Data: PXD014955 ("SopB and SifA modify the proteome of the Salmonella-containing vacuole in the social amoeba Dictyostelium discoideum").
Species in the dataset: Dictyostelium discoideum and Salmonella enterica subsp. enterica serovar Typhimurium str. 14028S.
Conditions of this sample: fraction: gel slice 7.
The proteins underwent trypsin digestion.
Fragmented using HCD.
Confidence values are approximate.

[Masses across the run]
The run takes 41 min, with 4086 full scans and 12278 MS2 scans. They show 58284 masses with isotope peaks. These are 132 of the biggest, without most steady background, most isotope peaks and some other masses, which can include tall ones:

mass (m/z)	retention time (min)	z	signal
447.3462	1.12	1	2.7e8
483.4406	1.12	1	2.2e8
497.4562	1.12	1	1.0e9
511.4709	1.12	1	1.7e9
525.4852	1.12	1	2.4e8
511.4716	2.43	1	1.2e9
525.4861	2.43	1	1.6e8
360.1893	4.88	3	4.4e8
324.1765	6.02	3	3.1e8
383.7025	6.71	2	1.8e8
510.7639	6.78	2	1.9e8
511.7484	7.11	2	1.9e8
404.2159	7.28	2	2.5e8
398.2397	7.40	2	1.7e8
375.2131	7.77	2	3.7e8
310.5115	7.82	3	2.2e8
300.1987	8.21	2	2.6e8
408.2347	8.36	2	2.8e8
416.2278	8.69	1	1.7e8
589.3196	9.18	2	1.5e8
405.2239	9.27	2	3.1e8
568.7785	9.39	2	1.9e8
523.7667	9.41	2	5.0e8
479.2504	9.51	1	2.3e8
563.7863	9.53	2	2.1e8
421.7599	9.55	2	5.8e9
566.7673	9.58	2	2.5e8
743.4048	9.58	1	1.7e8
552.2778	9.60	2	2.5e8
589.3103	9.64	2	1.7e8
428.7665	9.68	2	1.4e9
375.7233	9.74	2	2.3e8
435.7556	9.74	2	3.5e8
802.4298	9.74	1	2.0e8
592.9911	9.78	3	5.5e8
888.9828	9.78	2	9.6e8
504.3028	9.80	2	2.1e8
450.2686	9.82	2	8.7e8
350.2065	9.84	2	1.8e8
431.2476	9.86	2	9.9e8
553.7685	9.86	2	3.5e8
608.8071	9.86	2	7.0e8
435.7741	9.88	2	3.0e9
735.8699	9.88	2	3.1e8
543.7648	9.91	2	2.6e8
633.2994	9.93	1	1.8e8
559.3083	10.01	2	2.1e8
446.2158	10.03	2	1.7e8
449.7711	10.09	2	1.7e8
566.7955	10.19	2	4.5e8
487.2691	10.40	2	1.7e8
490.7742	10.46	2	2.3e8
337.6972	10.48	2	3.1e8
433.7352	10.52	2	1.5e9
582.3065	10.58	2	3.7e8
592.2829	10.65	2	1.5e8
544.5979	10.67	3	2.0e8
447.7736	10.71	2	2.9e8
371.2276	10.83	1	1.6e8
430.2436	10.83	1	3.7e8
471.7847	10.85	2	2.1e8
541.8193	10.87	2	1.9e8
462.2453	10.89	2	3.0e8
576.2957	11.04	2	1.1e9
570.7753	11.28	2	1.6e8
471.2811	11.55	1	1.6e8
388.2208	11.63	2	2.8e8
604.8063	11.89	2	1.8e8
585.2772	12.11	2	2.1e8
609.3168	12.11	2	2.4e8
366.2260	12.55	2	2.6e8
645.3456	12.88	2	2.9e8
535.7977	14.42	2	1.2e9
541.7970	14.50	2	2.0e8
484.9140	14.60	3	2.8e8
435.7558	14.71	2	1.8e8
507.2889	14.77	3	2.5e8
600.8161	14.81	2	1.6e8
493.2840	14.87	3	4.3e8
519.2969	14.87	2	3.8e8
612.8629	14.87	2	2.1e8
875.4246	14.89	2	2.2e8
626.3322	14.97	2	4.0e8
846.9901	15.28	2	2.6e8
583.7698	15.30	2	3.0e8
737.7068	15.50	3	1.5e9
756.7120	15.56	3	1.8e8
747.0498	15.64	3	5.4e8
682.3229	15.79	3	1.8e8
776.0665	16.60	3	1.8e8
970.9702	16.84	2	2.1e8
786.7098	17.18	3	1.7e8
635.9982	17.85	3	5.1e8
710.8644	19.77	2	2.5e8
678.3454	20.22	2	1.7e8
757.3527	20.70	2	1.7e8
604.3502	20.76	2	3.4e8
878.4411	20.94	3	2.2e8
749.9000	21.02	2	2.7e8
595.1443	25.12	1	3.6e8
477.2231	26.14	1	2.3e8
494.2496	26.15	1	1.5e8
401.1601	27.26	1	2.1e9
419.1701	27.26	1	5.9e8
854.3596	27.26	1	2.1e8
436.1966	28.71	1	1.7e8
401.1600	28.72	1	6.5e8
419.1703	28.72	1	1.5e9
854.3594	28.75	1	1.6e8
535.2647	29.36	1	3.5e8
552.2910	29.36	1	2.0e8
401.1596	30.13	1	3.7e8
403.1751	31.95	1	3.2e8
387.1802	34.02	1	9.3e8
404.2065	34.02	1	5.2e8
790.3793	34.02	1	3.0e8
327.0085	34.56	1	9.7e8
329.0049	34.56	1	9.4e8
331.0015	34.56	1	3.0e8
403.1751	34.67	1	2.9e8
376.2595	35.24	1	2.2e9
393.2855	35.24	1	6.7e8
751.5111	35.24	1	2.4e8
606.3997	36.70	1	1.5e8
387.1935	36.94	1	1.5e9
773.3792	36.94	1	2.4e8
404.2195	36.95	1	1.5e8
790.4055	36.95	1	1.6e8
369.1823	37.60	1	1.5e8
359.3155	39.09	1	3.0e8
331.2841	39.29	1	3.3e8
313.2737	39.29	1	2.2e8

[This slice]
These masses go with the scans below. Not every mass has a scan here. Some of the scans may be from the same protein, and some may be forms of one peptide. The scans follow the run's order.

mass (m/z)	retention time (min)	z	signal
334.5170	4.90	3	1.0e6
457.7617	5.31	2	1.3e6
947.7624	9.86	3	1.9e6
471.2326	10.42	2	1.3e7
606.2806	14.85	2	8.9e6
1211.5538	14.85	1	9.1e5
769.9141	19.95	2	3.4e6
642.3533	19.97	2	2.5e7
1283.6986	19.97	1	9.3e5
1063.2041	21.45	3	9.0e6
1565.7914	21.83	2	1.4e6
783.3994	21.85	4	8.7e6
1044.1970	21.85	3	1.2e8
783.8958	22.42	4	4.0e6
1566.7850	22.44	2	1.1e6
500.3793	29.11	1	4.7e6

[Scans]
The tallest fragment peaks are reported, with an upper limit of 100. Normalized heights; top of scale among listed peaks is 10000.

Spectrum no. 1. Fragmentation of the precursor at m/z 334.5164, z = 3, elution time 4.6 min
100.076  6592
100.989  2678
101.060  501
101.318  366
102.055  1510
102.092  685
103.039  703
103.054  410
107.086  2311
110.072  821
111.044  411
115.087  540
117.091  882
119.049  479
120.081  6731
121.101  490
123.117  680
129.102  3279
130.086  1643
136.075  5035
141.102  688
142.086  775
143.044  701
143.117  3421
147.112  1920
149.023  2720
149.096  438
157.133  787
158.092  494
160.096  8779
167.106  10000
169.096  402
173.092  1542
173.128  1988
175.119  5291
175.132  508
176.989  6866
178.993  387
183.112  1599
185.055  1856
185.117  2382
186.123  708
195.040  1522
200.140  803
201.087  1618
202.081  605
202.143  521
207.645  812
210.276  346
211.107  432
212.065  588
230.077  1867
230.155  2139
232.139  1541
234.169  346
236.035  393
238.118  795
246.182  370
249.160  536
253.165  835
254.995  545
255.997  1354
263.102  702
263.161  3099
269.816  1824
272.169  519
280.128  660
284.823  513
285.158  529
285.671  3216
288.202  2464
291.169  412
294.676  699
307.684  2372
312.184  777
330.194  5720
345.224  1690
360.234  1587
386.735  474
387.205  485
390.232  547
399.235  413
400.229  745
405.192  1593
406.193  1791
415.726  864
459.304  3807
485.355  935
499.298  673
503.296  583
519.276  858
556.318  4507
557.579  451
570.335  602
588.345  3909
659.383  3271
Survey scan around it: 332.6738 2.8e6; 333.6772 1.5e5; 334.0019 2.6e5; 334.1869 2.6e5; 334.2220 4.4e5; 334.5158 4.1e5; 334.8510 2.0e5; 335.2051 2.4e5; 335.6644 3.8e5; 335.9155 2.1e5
Annotated peaks:
175.119,y1
360.234,y2
459.304,y3
230.155,y3^2
588.345,y4
294.676,y4^2
659.383,y5
330.194,y5^2
386.735,y6^2
230.077,b2
158.092,y1-NH3
570.335,y4-H2O
285.671,y4-H2O^2
212.065,b2-H2O
202.081,a2
102.055,Imm-E
Proposed sequence: DNIAEVK(+57.02)R (75%)
Source protein: Large ribosomal subunit protein uL10 (rplp0, P22685), if the peptide is right

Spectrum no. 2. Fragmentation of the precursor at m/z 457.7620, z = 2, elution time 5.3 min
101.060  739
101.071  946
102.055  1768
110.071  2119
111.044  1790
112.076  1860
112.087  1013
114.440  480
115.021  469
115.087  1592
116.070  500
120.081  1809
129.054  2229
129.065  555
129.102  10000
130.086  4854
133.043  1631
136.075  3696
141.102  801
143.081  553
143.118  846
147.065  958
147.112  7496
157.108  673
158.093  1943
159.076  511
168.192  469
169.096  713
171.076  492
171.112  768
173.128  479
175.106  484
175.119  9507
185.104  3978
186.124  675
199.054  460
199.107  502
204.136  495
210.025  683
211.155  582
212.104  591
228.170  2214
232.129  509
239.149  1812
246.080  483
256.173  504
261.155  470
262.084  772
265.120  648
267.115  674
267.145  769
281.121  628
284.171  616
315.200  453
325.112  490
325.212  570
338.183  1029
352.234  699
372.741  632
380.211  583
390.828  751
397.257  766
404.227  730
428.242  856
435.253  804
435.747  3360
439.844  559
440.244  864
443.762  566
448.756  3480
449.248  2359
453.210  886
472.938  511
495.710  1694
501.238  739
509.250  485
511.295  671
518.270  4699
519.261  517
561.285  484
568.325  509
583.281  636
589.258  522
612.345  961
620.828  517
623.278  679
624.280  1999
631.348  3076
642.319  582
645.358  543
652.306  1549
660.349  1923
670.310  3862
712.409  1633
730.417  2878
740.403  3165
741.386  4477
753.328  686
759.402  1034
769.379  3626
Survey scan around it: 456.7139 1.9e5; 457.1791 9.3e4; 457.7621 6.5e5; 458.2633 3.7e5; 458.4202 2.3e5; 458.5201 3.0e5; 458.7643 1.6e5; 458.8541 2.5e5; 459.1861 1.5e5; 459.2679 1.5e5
Annotated peaks:
175.119,y1
404.227,y3
518.270,y4
631.348,y5
730.417,y6
185.104,b1
284.171,b2
397.257,b3
511.295,b4
612.345,b5
740.403,b6
158.093,y1-NH3
501.238,y4-NH3
712.409,y6-H2O
267.145,b2-NH3
157.108,a1
256.173,a2
448.756,prec-H2O^2
449.248,prec-NH3^2
101.071,Imm-Q
112.087,Imm-R-NH3
Proposed sequence: (+27.99)-RVINTQR (85%)
Source protein: Large ribosomal subunit protein uL10 (rplp0, P22685)

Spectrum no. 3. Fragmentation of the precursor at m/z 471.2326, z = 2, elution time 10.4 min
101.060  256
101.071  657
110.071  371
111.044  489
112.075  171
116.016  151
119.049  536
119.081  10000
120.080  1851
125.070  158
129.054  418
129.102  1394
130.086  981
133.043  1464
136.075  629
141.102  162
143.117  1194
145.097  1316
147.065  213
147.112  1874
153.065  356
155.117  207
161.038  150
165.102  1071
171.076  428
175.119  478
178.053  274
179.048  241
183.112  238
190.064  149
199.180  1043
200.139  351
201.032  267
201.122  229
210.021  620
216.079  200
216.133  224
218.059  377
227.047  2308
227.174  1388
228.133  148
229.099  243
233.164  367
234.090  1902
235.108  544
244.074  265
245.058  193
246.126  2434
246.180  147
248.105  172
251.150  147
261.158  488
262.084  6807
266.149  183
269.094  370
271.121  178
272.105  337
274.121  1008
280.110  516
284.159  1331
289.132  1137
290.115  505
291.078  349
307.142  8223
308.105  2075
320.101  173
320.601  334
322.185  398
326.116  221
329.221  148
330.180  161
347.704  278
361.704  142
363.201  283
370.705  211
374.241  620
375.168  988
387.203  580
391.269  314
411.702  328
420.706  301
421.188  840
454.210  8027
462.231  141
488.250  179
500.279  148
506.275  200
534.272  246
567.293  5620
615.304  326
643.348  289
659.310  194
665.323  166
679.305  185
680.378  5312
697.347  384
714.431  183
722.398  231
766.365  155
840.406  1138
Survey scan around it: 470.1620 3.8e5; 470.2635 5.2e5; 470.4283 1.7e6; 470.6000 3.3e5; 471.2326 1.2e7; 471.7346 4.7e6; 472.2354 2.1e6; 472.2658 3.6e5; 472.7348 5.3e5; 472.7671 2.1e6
Annotated peaks:
147.112,y1
307.142,y2
454.210,y3
567.293,y4
680.378,y5
840.406,y6
420.706,y6^2
262.084,b2
375.168,b3
488.250,b4
129.102,y1-H2O
130.086,y1-NH3
289.132,y2-H2O
290.115,y2-NH3
244.074,b2-H2O
234.090,a2
199.180,internal II-CO
227.174,internal II
233.164,internal IF-CO
246.126,internal C(+57.02)I-CO
261.158,internal IF
274.121,internal C(+57.02)I
280.110,internal FC(+57.02)-CO
308.105,internal FC(+57.02)
374.241,internal IIF
387.203,internal C(+57.02)II
421.188,internal IFC(+57.02)
534.272,internal C(+57.02)IIF
120.080,Imm-F
133.043,Imm-C(cam)
Proposed sequence: TC(+57.02)IIFC(+57.02)K (99%)
Source protein: Large ribosomal subunit protein uL10 (rplp0, P22685)

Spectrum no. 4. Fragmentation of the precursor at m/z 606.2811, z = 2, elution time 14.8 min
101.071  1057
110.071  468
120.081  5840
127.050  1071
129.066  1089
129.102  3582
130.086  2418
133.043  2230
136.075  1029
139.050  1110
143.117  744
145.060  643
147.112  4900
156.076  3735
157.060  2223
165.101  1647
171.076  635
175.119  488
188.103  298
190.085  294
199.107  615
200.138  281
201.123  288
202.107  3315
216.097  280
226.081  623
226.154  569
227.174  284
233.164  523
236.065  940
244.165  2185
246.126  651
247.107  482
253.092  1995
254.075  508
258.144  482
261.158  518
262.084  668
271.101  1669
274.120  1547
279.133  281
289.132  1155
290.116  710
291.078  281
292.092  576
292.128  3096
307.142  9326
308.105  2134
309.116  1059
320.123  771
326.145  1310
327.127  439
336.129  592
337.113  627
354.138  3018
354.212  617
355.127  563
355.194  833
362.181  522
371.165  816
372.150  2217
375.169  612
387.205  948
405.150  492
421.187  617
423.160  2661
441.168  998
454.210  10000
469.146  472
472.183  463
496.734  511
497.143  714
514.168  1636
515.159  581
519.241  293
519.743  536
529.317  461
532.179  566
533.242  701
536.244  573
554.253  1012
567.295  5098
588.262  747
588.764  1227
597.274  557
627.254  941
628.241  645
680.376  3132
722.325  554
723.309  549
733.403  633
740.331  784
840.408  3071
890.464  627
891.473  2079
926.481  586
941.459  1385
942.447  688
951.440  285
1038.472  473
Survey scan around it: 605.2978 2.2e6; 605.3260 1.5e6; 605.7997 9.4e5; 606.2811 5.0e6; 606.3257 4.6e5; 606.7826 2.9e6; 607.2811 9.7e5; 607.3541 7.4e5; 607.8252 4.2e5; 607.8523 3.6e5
Compared with scan 3, the neutral mass is about 270.10 Da heavier. The peaks in common include scan 3's y1, y2, y3, y4, y5 and y6. Moved by the same mass: scan 3's b2 to 532.179 (b4 here).
Annotated peaks:
147.112,y1
307.142,y2
454.210,y3
567.295,y4
680.376,y5
840.408,y6
941.459,y7
157.060,b1
271.101,b2
372.150,b3
532.179,b4
129.102,y1-H2O
130.086,y1-NH3
289.132,y2-H2O
290.116,y2-NH3
1038.472,y8-NH3
519.743,y8-NH3^2
253.092,b2-H2O
254.075,b2-NH3
354.138,b3-H2O
355.127,b3-NH3
514.168,b4-H2O
515.159,b4-NH3
627.254,b5-H2O
628.241,b5-NH3
740.331,b6-H2O
129.066,a1
597.274,prec-H2O^2
188.103,internal NT-CO
216.097,internal NT
227.174,internal II
233.164,internal IF-CO
246.126,internal C(+57.02)I-CO
261.158,internal IF
262.084,internal TC(+57.02)
274.120,internal C(+57.02)I
308.105,internal FC(+57.02)
375.169,internal TC(+57.02)I
387.205,internal C(+57.02)II
421.187,internal IFC(+57.02)
101.071,Imm-Q
120.081,Imm-F
133.043,Imm-C(cam)
Proposed sequence: (+27.99)-QNTC(+57.02)IIFC(+57.02)K (90%)
Source protein: Large ribosomal subunit protein uL10 (rplp0, P22685)

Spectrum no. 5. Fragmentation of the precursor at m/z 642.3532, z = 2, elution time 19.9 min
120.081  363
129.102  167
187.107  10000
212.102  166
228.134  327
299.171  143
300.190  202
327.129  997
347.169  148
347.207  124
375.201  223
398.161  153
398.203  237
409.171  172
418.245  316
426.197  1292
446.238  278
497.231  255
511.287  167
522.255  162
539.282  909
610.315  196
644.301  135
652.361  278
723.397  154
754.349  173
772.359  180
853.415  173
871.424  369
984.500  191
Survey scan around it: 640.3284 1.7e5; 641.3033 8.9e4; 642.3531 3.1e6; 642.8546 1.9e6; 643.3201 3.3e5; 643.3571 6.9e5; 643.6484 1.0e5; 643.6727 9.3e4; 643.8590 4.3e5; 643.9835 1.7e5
Annotated peaks:
187.107,y2
300.190,y3
228.134,b3
375.201,b4
446.238,b5
772.359,b8
871.424,b9
723.397,y7-H2O
754.349,b8-H2O
853.415,b9-H2O
347.207,a4
418.245,a5
212.102,internal PN
327.129,internal PND
426.197,internal PNDV
539.282,internal PNDVI
652.361,internal PNDVII
120.081,Imm-F
Proposed sequence: AGVFAPNDVIIPA (99%)
Source protein: Large ribosomal subunit protein uL10 (rplp0, P22685)

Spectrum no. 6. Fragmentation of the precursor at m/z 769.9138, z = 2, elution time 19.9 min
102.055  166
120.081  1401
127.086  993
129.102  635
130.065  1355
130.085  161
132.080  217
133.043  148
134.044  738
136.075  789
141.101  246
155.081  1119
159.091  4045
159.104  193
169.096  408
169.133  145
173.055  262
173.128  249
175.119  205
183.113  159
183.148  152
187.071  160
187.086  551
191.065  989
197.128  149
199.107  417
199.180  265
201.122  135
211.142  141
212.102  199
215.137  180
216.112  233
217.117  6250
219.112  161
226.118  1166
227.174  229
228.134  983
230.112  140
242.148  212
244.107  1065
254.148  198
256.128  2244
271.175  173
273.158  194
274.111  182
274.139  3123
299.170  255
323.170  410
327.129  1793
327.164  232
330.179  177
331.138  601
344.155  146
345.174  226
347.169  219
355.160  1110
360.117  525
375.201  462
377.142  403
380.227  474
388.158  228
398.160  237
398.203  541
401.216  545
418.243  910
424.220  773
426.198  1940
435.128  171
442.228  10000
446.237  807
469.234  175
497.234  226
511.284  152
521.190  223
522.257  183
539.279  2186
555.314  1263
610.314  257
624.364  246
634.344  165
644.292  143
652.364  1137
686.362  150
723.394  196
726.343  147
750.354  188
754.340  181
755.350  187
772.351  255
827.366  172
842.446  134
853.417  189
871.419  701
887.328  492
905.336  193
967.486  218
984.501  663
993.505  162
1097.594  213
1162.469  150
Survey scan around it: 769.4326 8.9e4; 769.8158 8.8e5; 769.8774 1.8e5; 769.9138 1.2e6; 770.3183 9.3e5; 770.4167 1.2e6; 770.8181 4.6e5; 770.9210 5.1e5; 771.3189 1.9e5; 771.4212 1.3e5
Compared with scan 5, the neutral mass is about 255.12 Da heavier. The two peak together, so the shorter may have broken off the longer in the ion source. Shared peaks include scan 5's b3, b4, b5, b8 and b9. Shifted by that mass: that scan's y2 to 442.228 (y5 here), y3 to 555.314 (y6 here).
Annotated peaks:
217.117,y2
274.139,y3
345.174,y4
442.228,y5
555.314,y6
228.134,b3
375.201,b4
446.237,b5
772.351,b8
871.419,b9
984.501,b10
1097.594,b11
102.055,y1-H2O
199.107,y2-H2O
256.128,y3-H2O
327.164,y4-H2O
424.220,y5-H2O
754.340,b8-H2O
853.417,b9-H2O
967.486,b10-NH3
418.243,a5
127.086,internal GP-CO
141.101,internal AP-CO
155.081,internal GP
169.096,internal AP
183.148,internal IP-CO
199.180,internal II-CO
211.142,internal IP
212.102,internal PN
219.112,internal FA
226.118,internal PAG
227.174,internal II
323.170,internal PAGP
327.129,internal PND
426.198,internal PNDV
539.279,internal PNDVI
652.364,internal PNDVII
120.081,Imm-F
Proposed sequence: AGVFAPNDVIIPAGPT (99%)
Source protein: Large ribosomal subunit protein uL10 (rplp0, P22685)

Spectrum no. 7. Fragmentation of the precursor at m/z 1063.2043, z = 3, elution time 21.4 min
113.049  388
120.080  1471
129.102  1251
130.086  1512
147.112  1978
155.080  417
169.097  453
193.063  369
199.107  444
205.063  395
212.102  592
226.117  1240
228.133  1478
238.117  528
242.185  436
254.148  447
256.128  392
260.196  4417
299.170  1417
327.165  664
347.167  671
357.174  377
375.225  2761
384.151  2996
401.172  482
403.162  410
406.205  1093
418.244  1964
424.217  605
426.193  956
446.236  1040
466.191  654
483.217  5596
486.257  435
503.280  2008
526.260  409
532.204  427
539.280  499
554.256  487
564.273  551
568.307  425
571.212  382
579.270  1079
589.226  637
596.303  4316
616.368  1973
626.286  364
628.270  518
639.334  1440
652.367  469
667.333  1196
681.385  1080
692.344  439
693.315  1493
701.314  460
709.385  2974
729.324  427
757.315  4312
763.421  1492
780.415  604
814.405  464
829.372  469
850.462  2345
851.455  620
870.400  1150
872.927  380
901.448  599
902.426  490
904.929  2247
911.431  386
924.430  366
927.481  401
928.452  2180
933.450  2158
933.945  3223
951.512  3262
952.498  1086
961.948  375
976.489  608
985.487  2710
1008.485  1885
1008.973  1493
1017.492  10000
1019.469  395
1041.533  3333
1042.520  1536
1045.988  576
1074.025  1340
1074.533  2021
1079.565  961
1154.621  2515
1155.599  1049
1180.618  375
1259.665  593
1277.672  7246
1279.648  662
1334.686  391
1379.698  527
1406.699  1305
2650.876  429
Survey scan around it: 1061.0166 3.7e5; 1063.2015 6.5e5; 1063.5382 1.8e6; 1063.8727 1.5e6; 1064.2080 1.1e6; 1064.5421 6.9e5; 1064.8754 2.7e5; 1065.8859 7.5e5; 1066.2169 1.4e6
Annotated peaks: -
Proposed sequence: none found

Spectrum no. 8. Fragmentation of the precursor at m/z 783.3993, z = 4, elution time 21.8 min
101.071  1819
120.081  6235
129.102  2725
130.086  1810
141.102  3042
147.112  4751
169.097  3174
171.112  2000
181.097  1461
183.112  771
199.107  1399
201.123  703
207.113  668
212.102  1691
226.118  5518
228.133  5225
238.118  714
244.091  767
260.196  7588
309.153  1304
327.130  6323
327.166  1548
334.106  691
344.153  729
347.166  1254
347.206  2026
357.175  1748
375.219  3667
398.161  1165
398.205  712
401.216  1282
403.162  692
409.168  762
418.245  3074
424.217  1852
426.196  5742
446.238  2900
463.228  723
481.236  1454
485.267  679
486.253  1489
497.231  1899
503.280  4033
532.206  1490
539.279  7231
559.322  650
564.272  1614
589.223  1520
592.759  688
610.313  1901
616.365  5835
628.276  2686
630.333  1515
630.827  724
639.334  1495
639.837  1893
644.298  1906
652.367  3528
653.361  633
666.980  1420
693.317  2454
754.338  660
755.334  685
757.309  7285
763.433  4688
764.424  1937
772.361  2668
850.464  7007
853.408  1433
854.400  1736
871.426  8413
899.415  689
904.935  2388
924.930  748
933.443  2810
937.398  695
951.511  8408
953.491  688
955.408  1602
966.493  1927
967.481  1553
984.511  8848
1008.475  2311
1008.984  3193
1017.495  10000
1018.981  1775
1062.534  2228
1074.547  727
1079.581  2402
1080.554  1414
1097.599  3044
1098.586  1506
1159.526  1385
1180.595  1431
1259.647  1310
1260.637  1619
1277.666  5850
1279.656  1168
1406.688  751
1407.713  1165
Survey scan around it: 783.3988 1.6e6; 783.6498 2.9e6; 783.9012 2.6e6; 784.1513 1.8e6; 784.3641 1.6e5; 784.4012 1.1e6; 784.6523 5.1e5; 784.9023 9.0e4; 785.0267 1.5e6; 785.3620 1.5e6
Relative to scan 6, the neutral mass is about 1591.76 Da heavier. Recurring here: scan 6's b3, b5, b8, b9, b10 and b11.
Annotated peaks:
147.112,y1
260.196,y2
375.219,y3
503.280,y4
616.365,y5
763.433,y6
850.464,y7
951.511,y8
1277.666,y11
639.334,y11^2
904.935,y16^2
933.443,y17^2
1017.495,y19^2
228.133,b3
446.238,b5
772.361,b8
871.426,b9
984.511,b10
1097.599,b11
129.102,y1-H2O
130.086,y1-NH3
485.267,y4-H2O
486.253,y4-NH3
1062.534,y9-NH3
1259.647,y11-H2O
1260.637,y11-NH3
630.333,y11-H2O^2
630.827,y11-NH3^2
924.930,y17-NH3^2
1008.984,y19-NH3^2
755.334,b8-NH3
853.408,b9-H2O
854.400,b9-NH3
966.493,b10-H2O
967.481,b10-NH3
101.071,a2
418.245,a5
141.102,internal AP-CO
169.097,internal AP
171.112,internal PT-CO
181.097,internal PT-H2O
199.107,internal PT
212.102,internal PN
226.118,internal PAG
244.091,internal QD
309.153,internal PTQ-H2O
327.130,internal PND
327.166,internal PTQ
334.106,internal GM(+15.99)E
357.175,internal LQD
403.162,internal PTGM(+15.99)
424.217,internal PAGPT
426.196,internal PNDV
481.236,internal PAGPTG
532.206,internal PTGM(+15.99)E
539.279,internal PNDVI
652.367,internal PNDVII
120.081,Imm-F
639.837,y11^2 M+1
Proposed sequence: AGVFAPNDVIIPAGPTGM(+15.99)EPTQTSFLQDLK (99%)
Source protein: Large ribosomal subunit protein uL10 (rplp0, P22685)

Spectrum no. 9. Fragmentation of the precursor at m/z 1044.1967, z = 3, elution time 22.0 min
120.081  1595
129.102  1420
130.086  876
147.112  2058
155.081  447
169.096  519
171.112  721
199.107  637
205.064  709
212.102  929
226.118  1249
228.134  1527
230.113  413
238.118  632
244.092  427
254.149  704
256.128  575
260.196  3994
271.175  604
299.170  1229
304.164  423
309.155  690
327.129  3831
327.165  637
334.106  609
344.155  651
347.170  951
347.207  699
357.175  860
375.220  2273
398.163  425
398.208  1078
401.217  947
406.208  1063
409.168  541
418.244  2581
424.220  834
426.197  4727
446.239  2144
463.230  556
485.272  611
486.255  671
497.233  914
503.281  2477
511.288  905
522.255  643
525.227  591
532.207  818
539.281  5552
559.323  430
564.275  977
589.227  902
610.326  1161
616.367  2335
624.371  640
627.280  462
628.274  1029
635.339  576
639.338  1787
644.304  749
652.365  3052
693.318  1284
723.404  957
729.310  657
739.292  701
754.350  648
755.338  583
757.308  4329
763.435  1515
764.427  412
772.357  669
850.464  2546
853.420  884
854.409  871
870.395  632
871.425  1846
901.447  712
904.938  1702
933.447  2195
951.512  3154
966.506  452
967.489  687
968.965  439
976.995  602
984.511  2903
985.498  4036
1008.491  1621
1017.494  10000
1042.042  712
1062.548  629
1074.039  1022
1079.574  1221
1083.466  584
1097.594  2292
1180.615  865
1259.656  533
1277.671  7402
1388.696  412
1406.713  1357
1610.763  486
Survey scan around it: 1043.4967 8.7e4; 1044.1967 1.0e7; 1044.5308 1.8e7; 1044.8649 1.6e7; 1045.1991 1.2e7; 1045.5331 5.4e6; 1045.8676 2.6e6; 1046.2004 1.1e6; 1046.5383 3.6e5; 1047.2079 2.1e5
The same neutral mass as scan 8, in a different charge state and at about the same time. The peaks in common include scan 8's y6, y7, y8, y11, y11^2, y16^2, y17^2 and y19^2.
Annotated peaks:
147.112,y1
260.196,y2
375.220,y3
503.281,y4
616.367,y5
763.435,y6
850.464,y7
951.512,y8
1079.574,y9
1180.615,y10
1277.671,y11
639.338,y11^2
1406.713,y12
1610.763,y14
904.938,y16^2
933.447,y17^2
968.965,y18^2
1017.494,y19^2
1074.039,y20^2
228.134,b3
446.239,b5
772.357,b8
871.425,b9
984.511,b10
1097.594,b11
129.102,y1-H2O
130.086,y1-NH3
485.272,y4-H2O
486.255,y4-NH3
1062.548,y9-NH3
1259.656,y11-H2O
1388.696,y12-H2O
901.447,y17-CH4SO^2
985.498,y19-CH4SO^2
1008.491,y19-H2O^2
1042.042,y20-CH4SO^2
754.350,b8-H2O
755.338,b8-NH3
853.420,b9-H2O
854.409,b9-NH3
966.506,b10-H2O
967.489,b10-NH3
418.244,a5
155.081,internal GP
169.096,internal AP
171.112,internal PT-CO
199.107,internal PT
205.064,internal GM(+15.99)
212.102,internal PN
226.118,internal PAG
230.113,internal TQ
238.118,internal GPT-H2O
244.092,internal QD
256.128,internal GPT
304.164,internal GVF
309.155,internal PTQ-H2O
327.129,internal PND
327.165,internal PTQ
334.106,internal GM(+15.99)E
357.175,internal LQD
398.163,internal APND
424.220,internal PAGPT
426.197,internal PNDV
532.207,internal PTGM(+15.99)E
539.281,internal PNDVI
652.365,internal PNDVII
120.081,Imm-F
Proposed sequence: AGVFAPNDVIIPAGPTGM(+15.99)EPTQTSFLQDLK (98%)
Source protein: Large ribosomal subunit protein uL10 (rplp0, P22685)

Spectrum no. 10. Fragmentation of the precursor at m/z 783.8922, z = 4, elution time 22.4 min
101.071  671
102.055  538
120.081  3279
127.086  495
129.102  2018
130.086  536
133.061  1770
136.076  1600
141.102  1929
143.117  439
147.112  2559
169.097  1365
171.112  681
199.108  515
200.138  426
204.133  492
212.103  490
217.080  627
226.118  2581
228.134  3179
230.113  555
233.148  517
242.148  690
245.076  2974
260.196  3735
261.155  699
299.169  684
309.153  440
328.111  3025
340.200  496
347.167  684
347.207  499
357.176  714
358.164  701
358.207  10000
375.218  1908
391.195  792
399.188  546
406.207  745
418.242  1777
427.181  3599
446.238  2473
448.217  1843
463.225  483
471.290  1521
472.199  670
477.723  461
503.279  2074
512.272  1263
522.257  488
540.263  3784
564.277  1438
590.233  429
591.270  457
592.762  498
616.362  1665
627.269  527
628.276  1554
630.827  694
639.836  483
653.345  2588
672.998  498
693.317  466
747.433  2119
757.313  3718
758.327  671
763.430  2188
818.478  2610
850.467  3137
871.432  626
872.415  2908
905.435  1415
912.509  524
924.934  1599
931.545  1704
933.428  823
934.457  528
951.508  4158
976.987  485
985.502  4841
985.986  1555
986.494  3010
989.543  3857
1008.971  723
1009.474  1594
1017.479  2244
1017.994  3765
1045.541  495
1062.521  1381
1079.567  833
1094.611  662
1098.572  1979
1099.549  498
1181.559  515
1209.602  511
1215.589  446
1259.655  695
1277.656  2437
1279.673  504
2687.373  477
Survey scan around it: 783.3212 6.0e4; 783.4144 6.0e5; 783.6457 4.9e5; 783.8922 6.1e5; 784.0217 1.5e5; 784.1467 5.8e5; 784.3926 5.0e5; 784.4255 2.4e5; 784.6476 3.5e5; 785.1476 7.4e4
Annotated peaks:
147.112,y1
260.196,y2
375.218,y3
503.279,y4
616.362,y5
763.430,y6
850.467,y7
951.508,y8
1079.567,y9
1277.656,y11
933.428,y17^2
1017.479,y19^2
228.134,b3
446.238,b5
872.415,b9
985.502,b10
1098.572,b11
129.102,y1-H2O
130.086,y1-NH3
1062.521,y9-NH3
1259.655,y11-H2O
630.827,y11-NH3^2
924.934,y17-NH3^2
1008.971,y19-NH3^2
101.071,a2
200.138,a3
418.242,a5
226.118,internal PAG
328.111,internal PN(+0.98)D
357.176,internal LQD
427.181,internal PN(+0.98)DV
540.263,internal PN(+0.98)DVI
653.345,internal PN(+0.98)DVII
102.055,Imm-E
120.081,Imm-F
1009.474,y19-NH3^2 M+1
Proposed sequence: AGVFAPN(+0.98)DVIIPAGPTGM(+15.99)EPTQTSFLQDLK isolated at M+1 (90%)
Source protein: Large ribosomal subunit protein uL10 (rplp0, P22685)

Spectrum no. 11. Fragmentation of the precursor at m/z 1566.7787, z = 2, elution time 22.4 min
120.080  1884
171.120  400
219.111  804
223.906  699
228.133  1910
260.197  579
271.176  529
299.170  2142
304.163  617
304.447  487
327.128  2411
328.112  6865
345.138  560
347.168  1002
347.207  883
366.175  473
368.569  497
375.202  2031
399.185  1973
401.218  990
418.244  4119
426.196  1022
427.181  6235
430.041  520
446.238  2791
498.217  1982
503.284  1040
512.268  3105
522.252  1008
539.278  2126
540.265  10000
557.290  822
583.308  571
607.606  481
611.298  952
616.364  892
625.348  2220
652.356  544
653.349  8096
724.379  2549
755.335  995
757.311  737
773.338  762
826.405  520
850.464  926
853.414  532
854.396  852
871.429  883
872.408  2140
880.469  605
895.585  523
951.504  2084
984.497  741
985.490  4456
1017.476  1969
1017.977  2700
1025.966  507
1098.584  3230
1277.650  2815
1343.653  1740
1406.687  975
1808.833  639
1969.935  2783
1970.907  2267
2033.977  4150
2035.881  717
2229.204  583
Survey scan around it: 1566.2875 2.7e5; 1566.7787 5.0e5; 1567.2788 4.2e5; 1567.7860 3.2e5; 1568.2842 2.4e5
Annotated peaks:
260.197,y2
503.284,y4
616.364,y5
850.464,y7
951.504,y8
1277.650,y11
2033.977,y19
1343.653,y25^2
228.133,b3
375.202,b4
446.238,b5
773.338,b8
872.408,b9
985.490,b10
1098.584,b11
755.335,b8-H2O
854.396,b9-H2O
347.207,a4
418.244,a5
304.163,internal GVF
328.112,internal PN(+0.98)D
427.181,internal PN(+0.98)DV
540.265,internal PN(+0.98)DVI
653.349,internal PN(+0.98)DVII
120.080,Imm-F
Proposed sequence: AGVFAPN(+0.98)DVIIPAGPTGM(+15.99)EPTQTSFLQDLK isolated at M+1 (90%)
Source protein: Large ribosomal subunit protein uL10 (rplp0, P22685)

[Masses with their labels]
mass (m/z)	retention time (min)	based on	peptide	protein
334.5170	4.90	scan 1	DNIAEVK(+57.02)R (uncertain)	rplp0, if the peptide is right
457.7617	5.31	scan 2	(+27.99)-RVINTQR	rplp0
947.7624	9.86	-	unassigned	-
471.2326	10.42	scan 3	TC(+57.02)IIFC(+57.02)K	rplp0
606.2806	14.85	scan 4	(+27.99)-QNTC(+57.02)IIFC(+57.02)K	rplp0
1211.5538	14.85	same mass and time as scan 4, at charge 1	(+27.99)-QNTC(+57.02)IIFC(+57.02)K	rplp0
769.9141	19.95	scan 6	AGVFAPNDVIIPAGPT	rplp0
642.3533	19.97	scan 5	AGVFAPNDVIIPA	rplp0
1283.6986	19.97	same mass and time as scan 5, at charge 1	AGVFAPNDVIIPA	rplp0
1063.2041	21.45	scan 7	unassigned	-
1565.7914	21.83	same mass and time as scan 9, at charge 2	AGVFAPNDVIIPAGPTGM(+15.99)EPTQTSFLQDLK	rplp0
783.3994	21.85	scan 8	AGVFAPNDVIIPAGPTGM(+15.99)EPTQTSFLQDLK	rplp0
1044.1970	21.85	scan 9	AGVFAPNDVIIPAGPTGM(+15.99)EPTQTSFLQDLK	rplp0
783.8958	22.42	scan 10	AGVFAPN(+0.98)DVIIPAGPTGM(+15.99)EPTQTSFLQDLK isolated at M+1	rplp0
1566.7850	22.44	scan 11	AGVFAPN(+0.98)DVIIPAGPTGM(+15.99)EPTQTSFLQDLK isolated at M+1	rplp0
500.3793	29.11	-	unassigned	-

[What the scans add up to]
- Scans 2, 3, 4, 5, 6, 8, 9, 10 and 11: 6 peptides of Large ribosomal subunit protein uL10 (rplp0, P22685). These scans cover residues 83-91, 99-105 and 112-141 of its 305 residues. Scan 1 may belong here too.